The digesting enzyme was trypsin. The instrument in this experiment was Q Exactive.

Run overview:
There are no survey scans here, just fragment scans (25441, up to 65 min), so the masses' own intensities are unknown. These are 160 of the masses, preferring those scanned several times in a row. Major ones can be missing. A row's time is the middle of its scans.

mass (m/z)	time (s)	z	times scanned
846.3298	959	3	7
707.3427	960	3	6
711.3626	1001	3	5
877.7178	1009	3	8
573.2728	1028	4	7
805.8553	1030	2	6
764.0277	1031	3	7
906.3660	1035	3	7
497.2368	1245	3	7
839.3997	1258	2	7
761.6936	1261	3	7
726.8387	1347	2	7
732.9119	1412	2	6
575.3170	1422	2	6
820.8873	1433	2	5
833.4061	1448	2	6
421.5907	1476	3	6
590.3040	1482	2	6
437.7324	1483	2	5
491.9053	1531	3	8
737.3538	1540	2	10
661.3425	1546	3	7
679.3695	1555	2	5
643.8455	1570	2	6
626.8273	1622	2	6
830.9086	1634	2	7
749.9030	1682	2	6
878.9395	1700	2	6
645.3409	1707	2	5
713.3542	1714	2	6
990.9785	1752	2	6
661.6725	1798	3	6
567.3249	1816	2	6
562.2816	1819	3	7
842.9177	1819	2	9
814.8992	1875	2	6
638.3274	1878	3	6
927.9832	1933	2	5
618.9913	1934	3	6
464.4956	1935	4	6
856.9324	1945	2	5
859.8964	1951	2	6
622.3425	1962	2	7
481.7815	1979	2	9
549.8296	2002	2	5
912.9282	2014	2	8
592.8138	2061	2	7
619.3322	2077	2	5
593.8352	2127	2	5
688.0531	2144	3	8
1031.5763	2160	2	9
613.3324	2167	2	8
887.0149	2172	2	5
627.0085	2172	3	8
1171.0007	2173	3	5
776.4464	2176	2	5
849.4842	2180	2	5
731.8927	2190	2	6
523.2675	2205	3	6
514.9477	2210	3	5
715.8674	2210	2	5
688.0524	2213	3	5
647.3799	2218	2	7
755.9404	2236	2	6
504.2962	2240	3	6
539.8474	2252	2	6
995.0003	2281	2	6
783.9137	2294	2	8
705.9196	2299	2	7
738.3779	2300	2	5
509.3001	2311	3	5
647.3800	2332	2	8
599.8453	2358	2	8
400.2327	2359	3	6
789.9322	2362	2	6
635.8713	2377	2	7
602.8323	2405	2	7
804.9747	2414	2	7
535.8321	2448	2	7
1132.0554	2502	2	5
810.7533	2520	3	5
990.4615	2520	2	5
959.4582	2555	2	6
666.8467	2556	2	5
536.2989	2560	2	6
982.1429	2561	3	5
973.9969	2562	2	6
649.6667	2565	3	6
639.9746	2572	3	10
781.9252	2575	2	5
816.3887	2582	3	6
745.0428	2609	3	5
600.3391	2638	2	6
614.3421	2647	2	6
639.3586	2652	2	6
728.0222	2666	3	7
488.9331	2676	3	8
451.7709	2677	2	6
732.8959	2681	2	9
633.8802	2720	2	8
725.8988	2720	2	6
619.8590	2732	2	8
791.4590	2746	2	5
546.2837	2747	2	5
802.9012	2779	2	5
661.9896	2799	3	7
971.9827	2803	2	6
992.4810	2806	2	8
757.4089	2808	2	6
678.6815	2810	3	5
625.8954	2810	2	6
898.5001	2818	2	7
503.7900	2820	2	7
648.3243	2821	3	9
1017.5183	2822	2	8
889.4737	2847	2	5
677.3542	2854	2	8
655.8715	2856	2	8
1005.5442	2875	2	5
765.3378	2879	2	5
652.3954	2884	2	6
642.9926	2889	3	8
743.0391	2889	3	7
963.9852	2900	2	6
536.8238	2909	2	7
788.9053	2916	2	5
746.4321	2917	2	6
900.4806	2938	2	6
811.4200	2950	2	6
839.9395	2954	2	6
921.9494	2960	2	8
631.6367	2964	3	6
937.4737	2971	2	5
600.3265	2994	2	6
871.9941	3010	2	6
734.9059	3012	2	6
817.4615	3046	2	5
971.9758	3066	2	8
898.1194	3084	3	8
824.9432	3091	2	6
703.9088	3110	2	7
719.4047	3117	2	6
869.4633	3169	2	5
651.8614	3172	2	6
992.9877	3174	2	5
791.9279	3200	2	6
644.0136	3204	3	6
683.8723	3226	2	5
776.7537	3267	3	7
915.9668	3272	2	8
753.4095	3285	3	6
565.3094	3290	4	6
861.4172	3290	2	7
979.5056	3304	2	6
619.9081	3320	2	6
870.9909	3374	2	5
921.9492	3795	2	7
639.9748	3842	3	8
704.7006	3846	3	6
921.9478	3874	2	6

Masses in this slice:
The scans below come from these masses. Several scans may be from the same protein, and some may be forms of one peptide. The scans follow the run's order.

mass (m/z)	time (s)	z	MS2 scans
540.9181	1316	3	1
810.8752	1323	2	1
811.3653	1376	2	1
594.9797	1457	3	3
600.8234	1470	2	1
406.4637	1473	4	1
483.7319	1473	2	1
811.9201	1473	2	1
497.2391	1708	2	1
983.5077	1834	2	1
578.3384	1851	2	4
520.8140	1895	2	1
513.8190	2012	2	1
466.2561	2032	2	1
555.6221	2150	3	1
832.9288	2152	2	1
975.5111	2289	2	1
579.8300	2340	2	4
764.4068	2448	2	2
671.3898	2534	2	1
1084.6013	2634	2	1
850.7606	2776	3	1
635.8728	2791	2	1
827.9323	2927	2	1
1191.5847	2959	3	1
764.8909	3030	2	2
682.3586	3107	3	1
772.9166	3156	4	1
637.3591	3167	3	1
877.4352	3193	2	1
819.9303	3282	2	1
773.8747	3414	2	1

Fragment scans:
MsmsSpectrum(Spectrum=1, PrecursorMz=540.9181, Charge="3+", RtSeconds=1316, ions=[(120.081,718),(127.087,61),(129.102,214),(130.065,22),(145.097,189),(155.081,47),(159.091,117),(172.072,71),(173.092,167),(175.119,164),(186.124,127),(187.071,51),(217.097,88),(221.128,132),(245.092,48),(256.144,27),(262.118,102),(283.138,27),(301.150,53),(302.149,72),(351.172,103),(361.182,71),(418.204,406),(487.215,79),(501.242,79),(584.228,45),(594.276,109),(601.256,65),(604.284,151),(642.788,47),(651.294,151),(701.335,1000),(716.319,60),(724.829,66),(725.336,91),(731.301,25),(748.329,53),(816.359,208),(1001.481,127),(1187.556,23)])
Assignments: y1 +R (175.12) | y3 +GE (361.18) | y4 +G (418.20) | y5 +W (604.28) | y6 +P (701.34) | y6(2+) (351.17) | y7 +D (816.36) | y9 +GK (1001.48) | y9(2+) (501.24) | y11 +GE (1187.56) | y11(2+) (594.28) | y12(2+) +N (651.29) | y13(2+) +F (724.83) | b2 +AT (173.09) | y12-NH3(2+) (642.79) | y13-NH3(2+) (716.32) | b2-H2O (155.08) | b3-H2O (302.15) | a2 (145.10) | internal-NG (172.07) | internal-GK (186.12) | internal-GE (187.07) | internal-FN (262.12) | internal-GKD (301.15) | immonium F (120.08) | immonium W (159.09) | y13(2+)+i (725.34)
Candidate: ATFNGEGKDPWGGER
Reliability: 99%

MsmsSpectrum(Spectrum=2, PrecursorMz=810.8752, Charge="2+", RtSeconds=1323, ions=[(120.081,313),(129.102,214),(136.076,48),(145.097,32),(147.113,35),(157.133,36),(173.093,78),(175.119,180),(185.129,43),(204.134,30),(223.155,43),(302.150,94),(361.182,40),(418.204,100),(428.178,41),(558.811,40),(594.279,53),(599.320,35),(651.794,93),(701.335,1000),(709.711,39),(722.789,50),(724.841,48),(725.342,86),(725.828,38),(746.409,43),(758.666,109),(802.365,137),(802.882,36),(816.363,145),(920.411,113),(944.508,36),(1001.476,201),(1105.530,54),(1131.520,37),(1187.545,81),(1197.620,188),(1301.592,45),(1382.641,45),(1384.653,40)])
Same neutral mass as scan 1, at another charge and at about the same time. Recurring here: scan 1's y3, y4, y6, y7, y9, y11, y11(2+) and y13(2+).
Assignments: y1 +R (175.12) | y3 +GE (361.18) | y4 +G (418.20) | y6 +PW (701.34) | y7 +D (816.36) | y9 +GK (1001.48) | y11 +GE (1187.55) | y11(2+) (594.28) | y12 +N (1301.59) | y13(2+) +F (724.84) | b2 +AT (173.09) | b9 (920.41) | b3-H2O (302.15) | a2 (145.10) | prec-NH3(2+) (802.37) | immonium F (120.08)
Candidate: ATFNGEGKDPWGGER
Reliability: 99%

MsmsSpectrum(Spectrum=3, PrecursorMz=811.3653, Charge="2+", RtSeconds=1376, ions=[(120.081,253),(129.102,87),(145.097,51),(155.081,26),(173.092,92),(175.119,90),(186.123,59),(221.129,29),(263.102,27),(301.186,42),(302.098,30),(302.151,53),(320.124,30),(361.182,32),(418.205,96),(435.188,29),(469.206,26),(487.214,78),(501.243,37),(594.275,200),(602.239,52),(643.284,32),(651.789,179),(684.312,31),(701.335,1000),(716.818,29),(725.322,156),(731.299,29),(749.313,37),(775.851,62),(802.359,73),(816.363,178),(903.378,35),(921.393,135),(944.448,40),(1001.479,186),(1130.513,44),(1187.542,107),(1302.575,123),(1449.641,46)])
Relative to scan 2, the neutral mass is about 0.98 Da heavier. Recurring here: that scan's y1, y3, y4, y6, y7, y9, y11 and y11(2+). Shifted by that mass, divided by the ion's charge: scan 2's b9 to 921.39, y12 to 1302.58, y13(2+) to 725.32.
Assignments: y1 +R (175.12) | y3 +GE (361.18) | y4 +G (418.21) | y6 +PW (701.34) | y7 +D (816.36) | y9 +GK (1001.48) | y9(2+) (501.24) | y10 +E (1130.51) | y11 +G (1187.54) | y11(2+) (594.28) | y12 +N[Deamidated] (1302.58) | y12(2+) (651.79) | y13 +F (1449.64) | y13(2+) (725.32) | y14(2+) +T (775.85) | b2 +AT (173.09) | b4 +FN[Deamidated] (435.19) | b9 (921.39) | y6-NH3 (684.31) | b2-H2O (155.08) | b3-H2O (302.15) | b9-H2O (903.38) | a2 (145.10) | prec-H2O(2+) (802.36) | internal-GK (186.12) | internal-FN[Deamidated] (263.10) | internal-N[Deamidated]GE (302.10) | internal-FN[Deamidated]G (320.12) | immonium F (120.08)
Candidate: ATFN[Deamidated]GEGKDPWGGER
Reliability: 99%

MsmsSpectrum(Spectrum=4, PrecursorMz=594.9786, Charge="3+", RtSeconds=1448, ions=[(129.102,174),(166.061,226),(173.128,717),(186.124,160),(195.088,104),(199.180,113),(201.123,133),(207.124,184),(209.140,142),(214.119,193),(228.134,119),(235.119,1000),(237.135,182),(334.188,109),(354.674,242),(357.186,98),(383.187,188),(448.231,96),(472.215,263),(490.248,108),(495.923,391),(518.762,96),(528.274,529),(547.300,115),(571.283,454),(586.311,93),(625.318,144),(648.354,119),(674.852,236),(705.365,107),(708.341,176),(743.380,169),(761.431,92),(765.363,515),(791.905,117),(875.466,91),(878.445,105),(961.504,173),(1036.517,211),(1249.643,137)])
Assignments: y3 +H[Oxidation]GK (357.19) | y4 +D (472.22) | y5 +V (571.28) | y6 +H (708.34) | y6(2+) (354.67) | y7 +G (765.36) | y7(2+) (383.19) | y8 +I (878.45) | y9(2+) +T (490.25) | y10 +G (1036.52) | y10(2+) (518.76) | y12(2+) +NV (625.32) | y13(2+) +V (674.85) | y14(2+) +H (743.38) | y14(3+) (495.92) | y15(2+) +P (791.91) | y15(3+) (528.27) | b2 +SL (201.12) | y1-H2O (129.10) | y2-H2O (186.12) | b14-NH3(2+) (705.37) | a2 (173.13) | internal-GH (195.09) | internal-PH-CO (207.12) | internal-HV-CO (209.14) | internal-VN (214.12) | internal-PH (235.12) | internal-HV (237.14) | internal-PHV (334.19) | internal-PHVN (448.23) | internal-PHVNV (547.30)
Candidate: SLPHVNVGTIGHVDH[Oxidation]GK
Reliability: 75%

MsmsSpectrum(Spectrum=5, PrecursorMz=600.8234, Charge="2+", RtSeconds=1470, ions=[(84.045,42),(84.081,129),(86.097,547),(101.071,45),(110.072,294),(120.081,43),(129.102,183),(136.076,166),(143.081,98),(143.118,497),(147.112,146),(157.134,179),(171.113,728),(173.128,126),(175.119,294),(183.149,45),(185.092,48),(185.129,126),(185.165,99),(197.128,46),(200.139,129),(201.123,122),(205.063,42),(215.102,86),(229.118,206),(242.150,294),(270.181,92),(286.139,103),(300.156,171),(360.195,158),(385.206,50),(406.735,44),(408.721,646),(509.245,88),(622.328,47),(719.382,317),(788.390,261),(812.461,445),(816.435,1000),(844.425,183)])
Assignments: y1 +R (175.12) | y4 +YGN (509.25) | y5 +L (622.33) | y6 +P (719.38) | y6(2+) (360.20) | y7 +P (816.44) | y7(2+) (408.72) | b2 +VA (171.11) | b3 +V (270.18) | b4 +D (385.21) | a2 (143.12) | internal-VD (215.10) | internal-AVD (286.14) | immonium L/I (86.10) | immonium Y (136.08)
Candidate: VAVDPPLYGNR
Reliability: 99%

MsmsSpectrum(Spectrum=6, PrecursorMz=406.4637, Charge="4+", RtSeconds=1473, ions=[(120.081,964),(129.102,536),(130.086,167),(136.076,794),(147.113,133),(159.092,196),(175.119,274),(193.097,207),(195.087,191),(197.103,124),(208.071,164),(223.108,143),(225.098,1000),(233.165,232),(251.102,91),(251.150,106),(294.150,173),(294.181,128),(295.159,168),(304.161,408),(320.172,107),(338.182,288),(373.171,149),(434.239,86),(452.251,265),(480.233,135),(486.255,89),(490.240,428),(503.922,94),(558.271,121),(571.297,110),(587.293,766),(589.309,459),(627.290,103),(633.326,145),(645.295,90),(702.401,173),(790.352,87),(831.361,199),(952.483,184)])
Assignments: y1 +K (147.11) | y2 +F (294.18) | y4 +GT (452.25) | y5 +H (589.31) | y5(2+) (295.16) | y8 +SYI (952.48) | y13(3+) (503.92) | b3 +ISH (338.18) | y1-H2O (129.10) | y1-NH3 (130.09) | y4-H2O (434.24) | y5-H2O (571.30) | b3-H2O (320.17) | internal-HG (195.09) | internal-SH-CO (197.10) | internal-YS-CO (223.11) | internal-SH (225.10) | internal-YS (251.10) | internal-HL (251.15) | immonium F (120.08) | immonium Y (136.08)
Candidate: ISHLGYSYIHGTFK
Reliability: 99%
Another precursor seems to contribute: FLKEDPWER, charge 3, m/z 407.21; its peaks: y1 (175.12) | y2 (304.16) | y3 (490.24) | y4 (587.29) | b5 (633.33) | y6 (831.36)

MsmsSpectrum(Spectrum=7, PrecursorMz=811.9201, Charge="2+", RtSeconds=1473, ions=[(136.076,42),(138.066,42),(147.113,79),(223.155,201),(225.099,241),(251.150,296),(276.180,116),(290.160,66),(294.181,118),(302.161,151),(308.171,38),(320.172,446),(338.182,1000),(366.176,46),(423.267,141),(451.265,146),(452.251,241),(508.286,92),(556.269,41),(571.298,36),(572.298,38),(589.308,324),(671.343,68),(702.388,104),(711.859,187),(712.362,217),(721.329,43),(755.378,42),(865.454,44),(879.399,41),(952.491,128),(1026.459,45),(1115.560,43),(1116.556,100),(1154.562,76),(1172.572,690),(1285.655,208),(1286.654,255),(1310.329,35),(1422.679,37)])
Same neutral mass as scan 6, in a different charge state and at about the same time. Recurring here: scan 6's b3, y1, y2, y4, y5 and y8.
Assignments: y1 +K (147.11) | y2 +F (294.18) | y4 +GT (452.25) | y5 +H (589.31) | y6 +I (702.39) | y7 +Y (865.45) | y8 +S (952.49) | y9 +Y (1115.56) | y10 +G (1172.57) | y11 +L (1285.66) | y12(2+) +H (711.86) | y13(2+) +S (755.38) | b3 +ISH (338.18) | b4 +L (451.27) | b5 +G (508.29) | b6 +Y (671.34) | y5-H2O (571.30) | y10-H2O (1154.56) | b3-H2O (320.17) | a4 (423.27) | internal-HL-CO (223.16) | internal-SH (225.10) | internal-HL (251.15) | internal-HLG (308.17) | immonium Y (136.08) | y12(2+)+i (712.36) | y11+i (1286.65)
Candidate: ISHLGYSYIHGTFK
Reliability: 99%

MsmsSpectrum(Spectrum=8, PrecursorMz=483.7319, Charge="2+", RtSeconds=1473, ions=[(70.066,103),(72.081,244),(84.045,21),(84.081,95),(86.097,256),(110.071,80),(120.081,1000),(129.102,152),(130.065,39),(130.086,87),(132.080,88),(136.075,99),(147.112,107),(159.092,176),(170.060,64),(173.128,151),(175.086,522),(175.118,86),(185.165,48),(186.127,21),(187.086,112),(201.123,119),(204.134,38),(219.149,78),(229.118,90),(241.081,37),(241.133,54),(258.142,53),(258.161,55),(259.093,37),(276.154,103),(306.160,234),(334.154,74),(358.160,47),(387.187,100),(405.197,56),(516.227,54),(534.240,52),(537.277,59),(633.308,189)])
Assignments: y1 +K (147.11) | y2 +E (276.15) | y3 +E (405.20) | y4 +E (534.24) | y5 +V (633.31) | b2 +FW (334.15) | y1-H2O (129.10) | y1-NH3 (130.09) | y2-H2O (258.14) | y3-H2O (387.19) | y4-H2O (516.23) | a2 (306.16) | internal-VE-CO (201.12) | internal-VE (229.12) | internal-EE-H2O (241.08) | internal-EE (259.09) | internal-VEE (358.16) | immonium V (72.08) | immonium E-H2O (84.05) | immonium K-NH3 (84.08) | immonium F (120.08) | immonium W (159.09)
Candidate: FWVEEEK
Reliability: 99%

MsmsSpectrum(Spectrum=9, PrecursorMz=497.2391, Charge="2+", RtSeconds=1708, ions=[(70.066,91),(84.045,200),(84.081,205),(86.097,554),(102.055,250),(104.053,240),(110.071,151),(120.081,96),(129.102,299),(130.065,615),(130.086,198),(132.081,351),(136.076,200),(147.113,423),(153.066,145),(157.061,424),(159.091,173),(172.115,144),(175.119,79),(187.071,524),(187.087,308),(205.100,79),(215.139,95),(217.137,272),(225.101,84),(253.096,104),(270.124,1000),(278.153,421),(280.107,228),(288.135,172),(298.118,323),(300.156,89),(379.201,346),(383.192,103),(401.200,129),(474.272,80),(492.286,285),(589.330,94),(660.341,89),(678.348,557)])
Assignments: y1 +K (147.11) | y2 +M (278.15) | y3 +T (379.20) | y4 +L (492.29) | y6 +GE (678.35) | y1-H2O (129.10) | y1-NH3 (130.09) | y4-H2O (474.27) | y6-H2O (660.34) | b2-H2O (298.12) | a1 (102.06) | a2 (288.14) | internal-GE (187.07) | internal-LT (215.14) | internal-GEL (300.16) | internal-GELT (401.20) | immonium E-H2O (84.05) | immonium K-NH3 (84.08) | immonium L/I (86.10) | immonium M (104.05) | immonium W (159.09)
Candidate: EWGELTMK
Reliability: 99%

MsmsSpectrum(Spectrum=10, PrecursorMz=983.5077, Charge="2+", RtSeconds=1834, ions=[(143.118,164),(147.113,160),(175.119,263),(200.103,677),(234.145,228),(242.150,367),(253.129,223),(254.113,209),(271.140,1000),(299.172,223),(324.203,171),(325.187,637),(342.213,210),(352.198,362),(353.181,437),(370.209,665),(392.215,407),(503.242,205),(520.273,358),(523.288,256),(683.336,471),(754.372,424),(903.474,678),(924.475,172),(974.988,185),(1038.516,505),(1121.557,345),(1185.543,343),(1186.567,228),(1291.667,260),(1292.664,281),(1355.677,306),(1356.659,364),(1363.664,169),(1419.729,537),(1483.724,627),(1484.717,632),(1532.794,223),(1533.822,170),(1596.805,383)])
Assignments: y1 +K (147.11) | y2 +S (234.15) | y4 +SA (392.22) | y5 +Q (520.27) | y6 +Y (683.34) | y7 +A (754.37) | y9 +GI (924.48) | y11 +GG (1038.52) | y16 (1483.72) | y17 +L (1596.81) | b2 +QA (200.10) | b3 +A (271.14) | b4 +V (370.21) | y5-NH3 (503.24) | y12-CH4SO (1121.56) | y14-CH4SO (1291.67) | y16-CH4SO (1419.73) | b3-H2O (253.13) | b3-NH3 (254.11) | b4-H2O (352.20) | b4-NH3 (353.18) | b6-NH3 (523.29) | a4 (342.21) | prec-NH3(2+) (974.99) | internal-AAV (242.15) | internal-LGAG (299.17) | y14-CH4SO+i (1292.66) | y16+i (1484.72)
Candidate: QAAVLGAGIM[Oxidation]GGGIAYQSASK
Reliability: 99%

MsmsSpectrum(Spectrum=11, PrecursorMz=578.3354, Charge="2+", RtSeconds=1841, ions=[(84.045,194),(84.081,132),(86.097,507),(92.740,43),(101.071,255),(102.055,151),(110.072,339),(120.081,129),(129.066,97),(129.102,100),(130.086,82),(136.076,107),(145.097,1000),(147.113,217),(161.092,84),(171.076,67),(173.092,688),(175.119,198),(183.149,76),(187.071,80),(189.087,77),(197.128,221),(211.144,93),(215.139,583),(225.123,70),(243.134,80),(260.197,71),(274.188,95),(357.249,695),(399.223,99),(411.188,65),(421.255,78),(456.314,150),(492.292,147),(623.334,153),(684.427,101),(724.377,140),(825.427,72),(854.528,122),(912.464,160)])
Assignments: y1 +K (147.11) | y2 +L (260.20) | y3 +P (357.25) | y4 +V (456.31) | y6 +EV (684.43) | y8 +GL (854.53) | y9(2+) +E (492.29) | b2 +TA (173.09) | y1-H2O (129.10) | y1-NH3 (130.09) | a2 (145.10) | internal-PL-CO (183.15) | internal-EG (187.07) | internal-VP (197.13) | internal-PL (211.14) | internal-GLEV (399.22) | immonium E-H2O (84.05) | immonium K-NH3 (84.08) | immonium L/I (86.10) | immonium E (102.06)
Candidate: TAEGLEVVPLK
Reliability: 99%
Another precursor seems to contribute: EISTTMAFVR, charge 2, m/z 577.80; its peaks: y1 (175.12) | b2 (243.13) | y2 (274.19) | y3 (421.26) | y5 (623.33) | y6 (724.38) | y7 (825.43) | y8 (912.46)

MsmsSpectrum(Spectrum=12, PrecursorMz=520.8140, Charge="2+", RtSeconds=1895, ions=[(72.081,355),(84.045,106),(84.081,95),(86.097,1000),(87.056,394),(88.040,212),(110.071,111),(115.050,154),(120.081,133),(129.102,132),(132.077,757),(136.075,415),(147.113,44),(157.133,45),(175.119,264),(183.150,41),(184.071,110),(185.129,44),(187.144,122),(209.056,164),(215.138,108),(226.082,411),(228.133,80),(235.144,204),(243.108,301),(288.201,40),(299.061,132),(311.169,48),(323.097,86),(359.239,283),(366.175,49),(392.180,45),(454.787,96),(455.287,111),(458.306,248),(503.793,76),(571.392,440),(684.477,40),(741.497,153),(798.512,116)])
Assignments: y1 +R (175.12) | y4 +IVA (458.31) | y5 +L (571.39) | y6 +L (684.48) | y9-NH3(2+) (455.29) | a1 (87.06) | internal-NGA (243.11) | immonium V (72.08) | immonium L/I (86.10)
Candidate: NNGALLIVAR
Reliability: 55%

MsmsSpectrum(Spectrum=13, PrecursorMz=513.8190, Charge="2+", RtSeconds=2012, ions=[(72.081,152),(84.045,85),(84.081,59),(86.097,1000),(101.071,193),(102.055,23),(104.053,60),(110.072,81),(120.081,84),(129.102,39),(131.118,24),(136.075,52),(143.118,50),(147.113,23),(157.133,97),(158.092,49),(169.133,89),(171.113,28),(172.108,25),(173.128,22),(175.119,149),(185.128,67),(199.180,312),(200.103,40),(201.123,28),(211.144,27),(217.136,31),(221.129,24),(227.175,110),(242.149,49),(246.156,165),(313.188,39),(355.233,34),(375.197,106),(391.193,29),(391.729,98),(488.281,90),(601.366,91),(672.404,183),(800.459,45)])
Assignments: y1 +R (175.12) | y2 +A (246.16) | y5 +ELL (601.37) | y6 +A (672.40) | y7 +Q (800.46) | b2 +LL (227.18) | b3 +Q (355.23) | y1-NH3 (158.09) | y7-H2O(2+) (391.73) | a2 (199.18) | internal-LA-CO (157.13) | internal-QA-CO (172.11) | internal-LA (185.13) | internal-QA (200.10) | internal-LQ (242.15) | internal-LQA (313.19) | immonium E-H2O (84.05) | immonium L/I (86.10) | immonium Q (101.07) | immonium E (102.06)
Candidate: LLQAELLAR
Reliability: 95%

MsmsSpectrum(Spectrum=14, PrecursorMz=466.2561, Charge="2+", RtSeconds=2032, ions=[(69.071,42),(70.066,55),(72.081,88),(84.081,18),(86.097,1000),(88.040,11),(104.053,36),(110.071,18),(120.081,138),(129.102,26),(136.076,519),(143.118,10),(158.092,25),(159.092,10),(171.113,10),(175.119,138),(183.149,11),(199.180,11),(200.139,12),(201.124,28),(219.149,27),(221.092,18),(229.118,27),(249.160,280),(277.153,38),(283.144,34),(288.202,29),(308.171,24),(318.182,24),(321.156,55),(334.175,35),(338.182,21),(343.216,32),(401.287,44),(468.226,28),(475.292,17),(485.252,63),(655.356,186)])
Assignments: y1 +R (175.12) | y2 +Y (338.18) | y3 +F (485.25) | y5 +GI (655.36) | b2 +IY (277.15) | b3 +G (334.18) | y1-NH3 (158.09) | y2-NH3 (321.16) | y3-NH3 (468.23) | a2 (249.16) | internal-GI-CO (143.12) | internal-GI (171.11) | internal-YG (221.09) | internal-GIF (318.18) | immonium L/I (86.10) | immonium F (120.08) | immonium Y (136.08)
Candidate: IYGIFYR
Reliability: 98%

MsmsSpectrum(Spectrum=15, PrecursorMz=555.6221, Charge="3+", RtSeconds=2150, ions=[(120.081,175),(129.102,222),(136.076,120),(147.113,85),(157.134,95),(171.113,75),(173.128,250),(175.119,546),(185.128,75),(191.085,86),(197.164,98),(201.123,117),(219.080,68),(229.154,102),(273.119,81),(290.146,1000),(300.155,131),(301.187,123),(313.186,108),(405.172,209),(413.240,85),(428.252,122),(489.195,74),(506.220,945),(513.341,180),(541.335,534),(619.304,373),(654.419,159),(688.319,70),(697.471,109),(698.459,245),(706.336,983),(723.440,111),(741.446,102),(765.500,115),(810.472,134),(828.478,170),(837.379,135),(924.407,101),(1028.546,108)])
Assignments: y1 +R (175.12) | y2 +D (290.15) | y3 +D (405.17) | y4 +T (506.22) | y5 +I (619.30) | y6 +S (706.34) | y7 +M (837.38) | y8 +S (924.41) | b4 (428.25) | b5 +I (541.34) | b6 +L (654.42) | b7 +S (741.45) | b8 +S (828.48) | y2-NH3 (273.12) | y4-NH3 (489.20) | y6-H2O (688.32) | b7-H2O (723.44) | b8-H2O (810.47) | b10-H2O (1028.55) | a5 (513.34) | internal-AI-CO (157.13) | internal-LS-CO (173.13) | internal-AI (185.13) | internal-SM-CO (191.09) | internal-LS (201.12) | internal-SM (219.08) | internal-IDA (300.16) | internal-IDAI (413.24)
Candidate: KIDAILSSMSITDDR
Reliability: 99%

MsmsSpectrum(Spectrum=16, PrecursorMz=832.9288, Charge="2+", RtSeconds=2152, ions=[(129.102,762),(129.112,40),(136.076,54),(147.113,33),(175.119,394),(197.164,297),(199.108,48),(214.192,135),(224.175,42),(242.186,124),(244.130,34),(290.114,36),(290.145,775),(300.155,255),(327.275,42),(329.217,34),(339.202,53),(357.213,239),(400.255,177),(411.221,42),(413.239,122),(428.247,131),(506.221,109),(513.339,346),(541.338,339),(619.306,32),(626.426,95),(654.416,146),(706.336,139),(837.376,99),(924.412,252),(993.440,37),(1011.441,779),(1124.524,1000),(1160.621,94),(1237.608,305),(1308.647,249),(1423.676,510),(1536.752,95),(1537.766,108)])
The same neutral mass as scan 15, in a different charge state and at about the same time. Shared peaks include scan 15's b6, y1, y2, y4, y5, y6, y7 and y8.
Assignments: y1 +R (175.12) | y2 +D (290.15) | y4 +TD (506.22) | y5 +I (619.31) | y6 +S (706.34) | y7 +M (837.38) | y8 +S (924.41) | y9 +S (1011.44) | y10 +L (1124.52) | y11 +I (1237.61) | y12 +A (1308.65) | y13 +D (1423.68) | y14 +I (1536.75) | b2 +KI (242.19) | b3 +D (357.21) | b4 +A (428.25) | b5 +I (541.34) | b6 +L (654.42) | y9-H2O (993.44) | b2-H2O (224.18) | b3-H2O (339.20) | b4-NH3 (411.22) | a2 (214.19) | a3 (329.22) | a4 (400.26) | a5 (513.34) | a6 (626.43) | internal-IDA (300.16) | internal-IDAI (413.24) | y14+i (1537.77)
Candidate: KIDAILSSMSITDDR
Reliability: 99%

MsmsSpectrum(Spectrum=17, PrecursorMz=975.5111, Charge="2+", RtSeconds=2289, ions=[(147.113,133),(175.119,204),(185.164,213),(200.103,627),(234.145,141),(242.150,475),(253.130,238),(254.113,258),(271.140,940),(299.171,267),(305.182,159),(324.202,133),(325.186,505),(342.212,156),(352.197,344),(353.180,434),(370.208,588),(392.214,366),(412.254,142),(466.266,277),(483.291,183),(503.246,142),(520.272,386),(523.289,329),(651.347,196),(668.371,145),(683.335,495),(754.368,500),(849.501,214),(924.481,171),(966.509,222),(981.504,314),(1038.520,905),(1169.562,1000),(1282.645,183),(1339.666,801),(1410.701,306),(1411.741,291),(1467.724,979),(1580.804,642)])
Compared with scan 10, the neutral mass is about 15.99 Da lighter. Recurring here: that scan's y1, y2, y4, y5, y6, y7, y9 and y11. Moved by the same mass: that scan's y16 to 1467.72, y17 to 1580.80.
Assignments: y1 +K (147.11) | y2 +S (234.15) | y3 +A (305.18) | y4 +S (392.21) | y5 +Q (520.27) | y6 +Y (683.34) | y7 +A (754.37) | y9 +GI (924.48) | y10 +G (981.50) | y11 +G (1038.52) | y12 +M (1169.56) | y13 +I (1282.65) | y14 +G (1339.67) | y15 +A (1410.70) | y16 +G (1467.72) | y17 +L (1580.80) | b2 +QA (200.10) | b3 +A (271.14) | b4 +V (370.21) | b5 +L (483.29) | b8 +GAG (668.37) | y5-NH3 (503.25) | b3-H2O (253.13) | b3-NH3 (254.11) | b4-H2O (352.20) | b4-NH3 (353.18) | b5-NH3 (466.27) | b6-NH3 (523.29) | b8-NH3 (651.35) | a4 (342.21) | prec-H2O(2+) (966.51) | internal-AAV (242.15) | internal-LGAG (299.17)
Candidate: QAAVLGAGIMGGGIAYQSASK
Reliability: 99%

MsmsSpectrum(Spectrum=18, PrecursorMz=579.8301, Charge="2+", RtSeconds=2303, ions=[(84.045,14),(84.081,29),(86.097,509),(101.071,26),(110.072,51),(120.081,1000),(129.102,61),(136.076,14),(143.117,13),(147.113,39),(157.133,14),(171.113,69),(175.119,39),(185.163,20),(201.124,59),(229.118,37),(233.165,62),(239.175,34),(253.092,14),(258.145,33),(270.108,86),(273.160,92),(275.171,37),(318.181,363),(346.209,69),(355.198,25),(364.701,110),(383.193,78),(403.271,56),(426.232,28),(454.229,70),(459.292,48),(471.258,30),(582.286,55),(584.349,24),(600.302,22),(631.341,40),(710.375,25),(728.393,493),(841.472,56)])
Assignments: y1 +K (147.11) | y2 +Q (275.17) | y3 +A (346.21) | y4 +L (459.29) | y6 +GD (631.34) | y7 +P (728.39) | y7(2+) (364.70) | y8 +L (841.47) | b2 +LG (171.11) | b3 +F (318.18) | y1-H2O (129.10) | y2-NH3 (258.15) | a2 (143.12) | internal-DL-CO (201.12) | internal-DL (229.12) | internal-PGD (270.11) | internal-LPGD (383.19) | internal-PGDLA (454.23) | internal-PGDLAQ (582.29) | immonium Q-NH3 (84.05) | immonium K-NH3 (84.08) | immonium L/I (86.10) | immonium Q (101.07) | immonium F (120.08)
Candidate: LGFLPGDLAQK
Reliability: 99%

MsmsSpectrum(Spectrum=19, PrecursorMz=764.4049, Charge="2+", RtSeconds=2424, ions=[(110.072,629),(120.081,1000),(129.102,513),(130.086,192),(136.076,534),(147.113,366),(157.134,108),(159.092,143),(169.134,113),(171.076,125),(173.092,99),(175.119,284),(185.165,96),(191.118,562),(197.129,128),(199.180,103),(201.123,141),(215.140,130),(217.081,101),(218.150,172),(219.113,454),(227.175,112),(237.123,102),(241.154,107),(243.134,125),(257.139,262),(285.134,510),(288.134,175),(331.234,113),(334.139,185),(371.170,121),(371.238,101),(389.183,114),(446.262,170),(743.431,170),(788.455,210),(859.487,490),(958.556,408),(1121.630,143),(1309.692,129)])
Assignments: y1 +K (147.11) | y2 +A (218.15) | y3 +I (331.23) | y4 +D (446.26) | y7 +TQL (788.46) | y8 +A (859.49) | y9 +V (958.56) | y10 +Y (1121.63) | y12 +ST (1309.69) | b2 +AF (219.11) | y1-H2O (129.10) | y1-NH3 (130.09) | y2-NH3 (201.12) | b3-H2O (288.13) | b4-H2O (389.18) | a2 (191.12) | internal-AT (173.09) | immonium F (120.08) | immonium Y (136.08)
Candidate: AFSTYVATQLDIAK
Reliability: 99%

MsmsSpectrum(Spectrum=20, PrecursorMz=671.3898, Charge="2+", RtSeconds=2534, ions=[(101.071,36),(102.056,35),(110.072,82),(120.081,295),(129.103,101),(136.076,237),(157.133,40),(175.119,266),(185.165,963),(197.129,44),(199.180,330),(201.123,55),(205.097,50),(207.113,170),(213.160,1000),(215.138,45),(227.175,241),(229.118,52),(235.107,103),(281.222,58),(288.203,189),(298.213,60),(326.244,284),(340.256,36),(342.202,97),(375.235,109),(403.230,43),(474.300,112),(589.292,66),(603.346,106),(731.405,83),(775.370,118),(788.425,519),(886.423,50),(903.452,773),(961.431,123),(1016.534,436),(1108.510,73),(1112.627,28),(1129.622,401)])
Assignments: y1 +R (175.12) | y2 +L (288.20) | y3 +S (375.24) | y4 +V (474.30) | y5 +E (603.35) | y6 +Q (731.41) | y7 +G (788.43) | y8 +D (903.45) | y9 +L (1016.53) | y10 +L (1129.62) | b2 +LV (213.16) | b3 +L (326.24) | y8-NH3 (886.42) | a2 (185.17) | internal-LL-CO (199.18) | internal-SL (201.12) | internal-LL (227.18) | internal-LD (229.12) | internal-LLD (342.20) | immonium Q (101.07) | immonium E (102.06)
Candidate: LVLLDGQEVSLR
Reliability: 99%

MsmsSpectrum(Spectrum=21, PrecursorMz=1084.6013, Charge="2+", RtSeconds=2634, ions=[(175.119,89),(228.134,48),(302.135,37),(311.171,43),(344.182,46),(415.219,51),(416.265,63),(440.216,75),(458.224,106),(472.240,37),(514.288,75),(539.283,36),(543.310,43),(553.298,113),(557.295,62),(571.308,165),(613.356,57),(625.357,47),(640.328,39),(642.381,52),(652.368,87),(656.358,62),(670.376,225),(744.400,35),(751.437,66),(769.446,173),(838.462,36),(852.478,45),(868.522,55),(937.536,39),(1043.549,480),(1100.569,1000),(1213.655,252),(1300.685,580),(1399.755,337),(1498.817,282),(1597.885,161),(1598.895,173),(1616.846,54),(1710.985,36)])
Assignments: y1 +R (175.12) | y3 +QL (416.27) | y6 +AQE (744.40) | y9 +PTT (1043.55) | y10 +G (1100.57) | y11 +I (1213.66) | y12 +S (1300.69) | y13 +V (1399.76) | y14 +V (1498.82) | y15 +V (1597.89) | y16 +I (1710.99) | b3 +GVA (228.13) | b5 +TE (458.22) | b6 +I (571.31) | b7 +V (670.38) | b8 +V (769.45) | b4-H2O (311.17) | b5-H2O (440.22) | b6-H2O (553.30) | b7-H2O (652.37) | b8-H2O (751.44) | b10-H2O (937.54) | a6 (543.31) | a7 (642.38) | internal-ATE (302.14) | internal-TEI (344.18) | internal-ATEI (415.22) | y15+i (1598.90)
Candidate: GVATEIVVVSIGPTTAQEQLR
Reliability: 99%

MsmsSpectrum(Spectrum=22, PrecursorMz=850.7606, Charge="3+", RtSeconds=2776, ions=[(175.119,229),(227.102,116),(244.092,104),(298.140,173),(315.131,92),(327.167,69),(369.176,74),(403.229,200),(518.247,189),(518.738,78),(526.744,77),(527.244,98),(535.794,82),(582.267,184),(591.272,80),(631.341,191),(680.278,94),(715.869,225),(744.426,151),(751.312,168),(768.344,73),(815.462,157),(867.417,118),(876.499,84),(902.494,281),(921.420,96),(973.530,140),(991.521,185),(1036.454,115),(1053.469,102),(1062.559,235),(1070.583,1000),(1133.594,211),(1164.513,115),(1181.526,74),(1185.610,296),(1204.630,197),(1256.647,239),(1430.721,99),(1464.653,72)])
Assignments: y1 +R (175.12) | y3 +ID (403.23) | y5 +LD (631.34) | y6 +I (744.43) | y7 +A (815.46) | y8 +S (902.49) | y9 +A (973.53) | y10 +P (1070.58) | y10(2+) (535.79) | y11 +D (1185.61) | y12 +A (1256.65) | b8 (768.34) | b9 +V (867.42) | b11 +AD (1053.47) | b11(2+) (527.24) | b12 +Q (1181.53) | b12(2+) (591.27) | b7-NH3 (680.28) | b8-NH3 (751.31) | b10-NH3 (921.42) | b11-NH3 (1036.45) | b12-NH3 (1164.51) | b12-H2O(2+) (582.27) | internal-DQ (244.09) | internal-ADQ (315.13) | internal-PASA (327.17)
Candidate: QMGATHAAVADQLADPASAILDIDR
Reliability: 99%

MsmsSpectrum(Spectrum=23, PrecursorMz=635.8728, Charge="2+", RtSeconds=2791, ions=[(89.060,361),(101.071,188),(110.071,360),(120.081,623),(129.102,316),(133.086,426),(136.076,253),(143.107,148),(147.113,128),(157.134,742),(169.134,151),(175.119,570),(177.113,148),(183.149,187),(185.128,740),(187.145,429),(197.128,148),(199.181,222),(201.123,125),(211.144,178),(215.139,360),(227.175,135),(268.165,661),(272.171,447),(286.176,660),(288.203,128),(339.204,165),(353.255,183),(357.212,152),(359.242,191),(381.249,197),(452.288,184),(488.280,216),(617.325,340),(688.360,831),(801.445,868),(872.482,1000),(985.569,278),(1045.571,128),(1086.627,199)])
Assignments: y1 +R (175.12) | y2 +L (288.20) | y3 +A (359.24) | y4 +E (488.28) | y5 +E (617.33) | y6 +A (688.36) | y7 +L (801.45) | y8 +A (872.48) | y9 +L (985.57) | b2 +AL (185.13) | b3 +T (286.18) | b3-H2O (268.17) | b4-H2O (381.25) | b5-H2O (452.29) | a2 (157.13) | internal-LT-CO (187.15) | internal-LT-H2O (197.13) | internal-LT (215.14)
Candidate: ALTLALAEEALR
Reliability: 99%

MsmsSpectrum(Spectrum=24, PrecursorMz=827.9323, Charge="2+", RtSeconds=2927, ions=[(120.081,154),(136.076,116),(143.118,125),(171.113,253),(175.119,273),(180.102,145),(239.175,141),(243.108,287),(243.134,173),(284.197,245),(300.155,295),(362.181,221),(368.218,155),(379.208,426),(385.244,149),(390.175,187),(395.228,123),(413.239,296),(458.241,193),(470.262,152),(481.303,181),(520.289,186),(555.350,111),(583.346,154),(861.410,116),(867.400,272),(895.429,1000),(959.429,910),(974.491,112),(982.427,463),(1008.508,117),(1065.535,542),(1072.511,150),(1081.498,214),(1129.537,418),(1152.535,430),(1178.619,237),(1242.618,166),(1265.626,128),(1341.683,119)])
Assignments: y1 +R (175.12) | y7 (959.43) | y8 +L (1072.51) | y9 +G (1129.54) | y10 +L (1242.62) | b2 +LG (171.11) | b3 +L (284.20) | b4 +E (413.24) | b6 +LG (583.35) | y4-CH4SO (520.29) | y7-CH4SO (895.43) | y8-CH4SO (1008.51) | y9-CH4SO (1065.54) | y10-CH4SO (1178.62) | b4-H2O (395.23) | a2 (143.12) | a4 (385.24) | a6 (555.35) | internal-GLE (300.16) | immonium Y (136.08)
Candidate: LGLELGLPYDM[Oxidation]VYR
Reliability: 99%

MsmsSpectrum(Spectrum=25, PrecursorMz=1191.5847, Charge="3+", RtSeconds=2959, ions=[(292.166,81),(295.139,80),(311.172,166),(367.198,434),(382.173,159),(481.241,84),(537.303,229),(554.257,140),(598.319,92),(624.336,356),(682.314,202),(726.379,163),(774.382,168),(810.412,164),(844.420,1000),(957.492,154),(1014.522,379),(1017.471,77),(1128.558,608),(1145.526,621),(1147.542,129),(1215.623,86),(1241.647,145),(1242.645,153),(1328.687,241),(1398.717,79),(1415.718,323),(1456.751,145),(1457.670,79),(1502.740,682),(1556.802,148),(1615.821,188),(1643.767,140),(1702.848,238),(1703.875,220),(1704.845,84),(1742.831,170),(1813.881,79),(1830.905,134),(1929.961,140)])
Assignments: y3 +GYK (367.20) | y5 +GI (537.30) | y6 +S (624.34) | y8 +GY (844.42) | y9 +I (957.49) | y10 +G (1014.52) | y11 +N (1128.56) | y12 +L (1241.65) | y13 +S (1328.69) | y14 +S (1415.72) | y15 +S (1502.74) | y16 +I (1615.82) | y17 +S (1702.85) | y18 +Q (1830.91) | y19 +V (1929.96) | b7 (774.38) | b9 +NE (1017.47) | b10 +Q (1145.53) | b14 (1457.67) | b16 +SV (1643.77) | b17 +V (1742.83) | y2-H2O (292.17) | y14-NH3 (1398.72) | y18-NH3 (1813.88) | b34-H2O(2+) (1704.85) | internal-PNV (311.17) | internal-PNVNE (554.26) | internal-PNVNEQ (682.31) | y12+i (1242.65)
Candidate: GDYKPNVNEQPGSASVVQSISSSLNGIGYSGIGYK
Reliability: 99%

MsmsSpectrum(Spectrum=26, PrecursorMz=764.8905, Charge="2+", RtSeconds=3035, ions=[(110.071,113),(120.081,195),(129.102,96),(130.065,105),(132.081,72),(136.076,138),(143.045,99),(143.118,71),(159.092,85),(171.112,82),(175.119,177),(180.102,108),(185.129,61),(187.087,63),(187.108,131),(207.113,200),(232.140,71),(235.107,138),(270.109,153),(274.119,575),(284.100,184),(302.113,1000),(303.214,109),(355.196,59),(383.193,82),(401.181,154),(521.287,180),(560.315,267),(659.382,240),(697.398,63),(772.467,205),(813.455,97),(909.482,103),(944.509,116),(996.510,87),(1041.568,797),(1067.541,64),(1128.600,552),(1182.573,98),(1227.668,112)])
Assignments: y1 +R (175.12) | y2 +G (232.14) | y6 (560.32) | y7 +V (659.38) | y8 +I (772.47) | y10 +GD (944.51) | y11 +P (1041.57) | y11(2+) (521.29) | y12 +S (1128.60) | y13 +V (1227.67) | b2 +DW (302.11) | b3 +V (401.18) | b2-H2O (284.10) | a2 (274.12) | internal-LG-CO (143.12) | internal-LG (171.11) | internal-AL (185.13) | internal-VS (187.11) | internal-PGD (270.11) | internal-PGDI (383.19) | immonium W (159.09)
Candidate: DWVSPGDIVGSALGR
Reliability: 99%

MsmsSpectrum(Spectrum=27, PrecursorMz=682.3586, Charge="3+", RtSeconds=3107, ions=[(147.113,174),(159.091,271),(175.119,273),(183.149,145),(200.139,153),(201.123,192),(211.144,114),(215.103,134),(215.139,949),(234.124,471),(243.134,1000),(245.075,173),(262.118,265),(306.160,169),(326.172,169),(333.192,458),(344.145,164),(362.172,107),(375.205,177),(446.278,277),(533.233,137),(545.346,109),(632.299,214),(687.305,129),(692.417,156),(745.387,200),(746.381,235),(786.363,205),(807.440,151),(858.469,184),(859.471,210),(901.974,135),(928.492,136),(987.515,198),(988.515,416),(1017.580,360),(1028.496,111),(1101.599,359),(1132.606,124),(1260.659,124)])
Assignments: y1 +K (147.11) | y2 +W (333.19) | y3 +L (446.28) | y4 +V (545.35) | y5 +F (692.42) | y6 +D (807.44) | y8 +PL (1017.58) | y9 +D (1132.61) | y10 +Q (1260.66) | y15(2+) (901.97) | b2 +IE (243.13) | b9 (1028.50) | a2 (215.14) | internal-PL-CO (183.15) | internal-AK (200.14) | internal-PL (211.14) | internal-VD (215.10) | internal-DE (245.08) | internal-DPL (326.17) | internal-EVD (344.15) | internal-DFV (362.17) | immonium W (159.09)
Candidate: IEVDEAKQDPLDFVLWK
Reliability: 99%

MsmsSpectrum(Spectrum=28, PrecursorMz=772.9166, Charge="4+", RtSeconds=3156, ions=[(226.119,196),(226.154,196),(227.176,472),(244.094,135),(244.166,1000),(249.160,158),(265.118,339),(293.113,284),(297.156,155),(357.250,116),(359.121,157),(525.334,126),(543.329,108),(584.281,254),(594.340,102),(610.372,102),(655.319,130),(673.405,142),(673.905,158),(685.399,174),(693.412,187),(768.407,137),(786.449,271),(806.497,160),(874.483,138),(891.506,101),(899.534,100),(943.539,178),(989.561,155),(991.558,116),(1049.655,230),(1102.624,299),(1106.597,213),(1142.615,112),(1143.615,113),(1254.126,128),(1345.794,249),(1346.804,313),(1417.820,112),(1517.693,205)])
Assignments: y2 +PK (244.17) | y3 +I (357.25) | y9 (1049.66) | y9(2+) (525.33) | y12 +PQA (1345.79) | y12(2+) (673.41) | y16(2+) (891.51) | b2 +II (227.18) | y2-H2O (226.15) | y18-H2O(2+) (991.56) | prec-H2O(4+) (768.41) | internal-APQ (297.16) | internal-DDQ (359.12) | internal-PVHFL (594.34) | internal-PVHFLV (693.41) | y12(2+)+i (673.91) | y12+i (1346.80)
Candidate: IIYEDDQVLAFHDIAPQAPVHFLVIPK
Reliability: 60%

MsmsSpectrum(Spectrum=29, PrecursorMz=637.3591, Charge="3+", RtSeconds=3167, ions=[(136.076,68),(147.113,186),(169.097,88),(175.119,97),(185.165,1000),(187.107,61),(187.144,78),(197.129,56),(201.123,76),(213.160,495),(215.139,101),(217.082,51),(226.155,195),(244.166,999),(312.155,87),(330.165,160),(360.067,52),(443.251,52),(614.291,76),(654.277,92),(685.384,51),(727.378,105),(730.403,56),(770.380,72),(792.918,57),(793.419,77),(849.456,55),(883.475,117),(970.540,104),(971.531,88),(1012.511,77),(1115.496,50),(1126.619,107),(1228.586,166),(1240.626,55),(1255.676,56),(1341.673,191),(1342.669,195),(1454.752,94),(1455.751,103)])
Assignments: y1 +K (147.11) | y2 +P (244.17) | y8 (970.54) | y10 +GV (1126.62) | y11 +E (1255.68) | y14(2+) +TDL (792.92) | y15(2+) +I (849.46) | b2 +LV (213.16) | y2-H2O (226.16) | a2 (185.17) | internal-VS-H2O (169.10) | internal-VS (187.11) | internal-IT-CO (187.14) | internal-IT-H2O (197.13) | internal-IT (215.14) | internal-TD (217.08) | internal-ITD-H2O (312.16) | internal-ITD (330.17) | internal-ITDL (443.25) | y14(2+)+i (793.42)
Candidate: LVITDLEGVSHEFLIPK
Reliability: 90%

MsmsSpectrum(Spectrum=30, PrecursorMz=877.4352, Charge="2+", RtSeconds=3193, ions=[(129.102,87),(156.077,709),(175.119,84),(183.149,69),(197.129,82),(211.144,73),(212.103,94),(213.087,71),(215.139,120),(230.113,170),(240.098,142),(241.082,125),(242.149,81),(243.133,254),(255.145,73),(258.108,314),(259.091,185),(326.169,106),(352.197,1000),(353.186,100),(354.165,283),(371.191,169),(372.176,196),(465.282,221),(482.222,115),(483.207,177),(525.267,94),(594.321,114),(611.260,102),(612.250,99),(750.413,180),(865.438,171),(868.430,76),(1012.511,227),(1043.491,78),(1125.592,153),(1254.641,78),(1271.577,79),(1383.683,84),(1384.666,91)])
Assignments: y1 +H (156.08) | y2 +V (255.15) | y3 +P (352.20) | y4 +L (465.28) | y5 +E (594.32) | y7 +GV (750.41) | y8 +D (865.44) | y9 +F (1012.51) | y10 +L (1125.59) | y11 +E (1254.64) | y12 +E (1383.68) | b2 +QE (258.11) | b3 +L (371.19) | b2-H2O (240.10) | b2-NH3 (241.08) | b3-H2O (353.19) | b3-NH3 (354.17) | b4-H2O (482.22) | b4-NH3 (483.21) | b5-H2O (611.26) | b5-NH3 (612.25) | b11-H2O (1271.58) | b12-H2O (1384.67) | a2 (230.11) | prec-H2O(2+) (868.43) | internal-LP-CO (183.15) | internal-PV (197.13) | internal-LP (211.14) | internal-EL-CO (215.14) | internal-EL (243.13) | internal-EE (259.09) | internal-ELE (372.18)
Candidate: QELEELFDGVELPVH
Reliability: 99%

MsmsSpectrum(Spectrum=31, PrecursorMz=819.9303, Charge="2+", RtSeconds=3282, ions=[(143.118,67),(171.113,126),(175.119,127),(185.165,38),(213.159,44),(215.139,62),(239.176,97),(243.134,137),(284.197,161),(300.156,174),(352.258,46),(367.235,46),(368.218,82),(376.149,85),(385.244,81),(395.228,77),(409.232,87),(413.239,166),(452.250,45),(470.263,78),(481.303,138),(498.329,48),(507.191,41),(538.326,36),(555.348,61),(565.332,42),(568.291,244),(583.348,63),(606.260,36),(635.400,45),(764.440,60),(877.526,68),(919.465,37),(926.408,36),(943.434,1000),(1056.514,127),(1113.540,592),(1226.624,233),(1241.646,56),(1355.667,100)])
Relative to scan 24, this peptide measures about 16.00 Da lighter. Recurring here: scan 24's b2, b3, b4, b6 and y1. Moved by the same mass: scan 24's y7 to 943.43, y8 to 1056.51, y9 to 1113.54, y10 to 1226.62.
Assignments: y1 +R (175.12) | y4 +MVY (568.29) | y7 +PYD (943.43) | y8 +L (1056.51) | y9 +G (1113.54) | y10 +L (1226.62) | y11 +E (1355.67) | b2 +LG (171.11) | b3 +L (284.20) | b4 +E (413.24) | b6 +LG (583.35) | y7-NH3 (926.41) | b4-H2O (395.23) | b6-H2O (565.33) | a2 (143.12) | a4 (385.24) | a6 (555.35) | internal-LE-CO (215.14) | internal-LE (243.13) | internal-GLE (300.16) | internal-PYD (376.15) | internal-PYDM (507.19) | internal-PYDMV (606.26)
Candidate: LGLELGLPYDMVYR
Reliability: 99%

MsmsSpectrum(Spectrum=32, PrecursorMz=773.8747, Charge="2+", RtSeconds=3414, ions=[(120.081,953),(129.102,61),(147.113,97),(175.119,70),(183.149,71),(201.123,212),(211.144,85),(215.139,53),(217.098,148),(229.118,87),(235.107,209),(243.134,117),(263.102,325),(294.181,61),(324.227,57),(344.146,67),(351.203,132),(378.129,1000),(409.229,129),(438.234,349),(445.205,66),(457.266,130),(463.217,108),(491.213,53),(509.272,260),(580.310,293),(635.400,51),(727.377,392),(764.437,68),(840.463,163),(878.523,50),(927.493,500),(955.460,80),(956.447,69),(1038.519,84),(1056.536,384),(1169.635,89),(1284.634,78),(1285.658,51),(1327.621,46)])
Assignments: y1 +K (147.11) | y2 +F (294.18) | y3 +G (351.20) | y4 +S (438.23) | y5 +A (509.27) | y6 +A (580.31) | y7 +F (727.38) | y8 +L (840.46) | b2 +FS (235.11) | b4 +DL (463.22) | y1-H2O (129.10) | b2-H2O (217.10) | b4-H2O (445.21) | internal-DL-CO (201.12) | internal-LE-CO (215.14) | internal-DL (229.12) | internal-LE (243.13) | immonium F (120.08)
Candidate: FSDLEDLFAASGFK
Reliability: 99%

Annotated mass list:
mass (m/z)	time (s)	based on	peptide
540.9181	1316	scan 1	ATFNGEGKDPWGGER
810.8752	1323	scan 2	ATFNGEGKDPWGGER
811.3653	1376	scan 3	ATFN[Deamidated]GEGKDPWGGER
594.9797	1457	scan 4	SLPHVNVGTIGHVDH[Oxidation]GK (uncertain)
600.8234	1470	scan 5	VAVDPPLYGNR
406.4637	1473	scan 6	ISHLGYSYIHGTFK
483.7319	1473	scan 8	FWVEEEK
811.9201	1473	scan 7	ISHLGYSYIHGTFK
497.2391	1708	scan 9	EWGELTMK
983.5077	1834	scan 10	QAAVLGAGIM[Oxidation]GGGIAYQSASK
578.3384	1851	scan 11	TAEGLEVVPLK
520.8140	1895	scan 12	NNGALLIVAR (uncertain)
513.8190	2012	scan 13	LLQAELLAR
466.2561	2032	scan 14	IYGIFYR
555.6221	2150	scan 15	KIDAILSSMSITDDR
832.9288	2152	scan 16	KIDAILSSMSITDDR
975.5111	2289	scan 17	QAAVLGAGIMGGGIAYQSASK
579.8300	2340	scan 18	LGFLPGDLAQK
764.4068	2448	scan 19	AFSTYVATQLDIAK
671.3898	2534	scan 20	LVLLDGQEVSLR
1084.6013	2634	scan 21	GVATEIVVVSIGPTTAQEQLR
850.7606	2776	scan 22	QMGATHAAVADQLADPASAILDIDR
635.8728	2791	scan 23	ALTLALAEEALR
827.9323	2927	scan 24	LGLELGLPYDM[Oxidation]VYR
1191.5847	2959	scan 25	GDYKPNVNEQPGSASVVQSISSSLNGIGYSGIGYK
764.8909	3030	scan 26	DWVSPGDIVGSALGR
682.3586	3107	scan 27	IEVDEAKQDPLDFVLWK
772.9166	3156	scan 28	IIYEDDQVLAFHDIAPQAPVHFLVIPK (uncertain)
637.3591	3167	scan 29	LVITDLEGVSHEFLIPK
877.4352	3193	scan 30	QELEELFDGVELPVH
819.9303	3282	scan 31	LGLELGLPYDMVYR
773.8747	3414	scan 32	FSDLEDLFAASGFK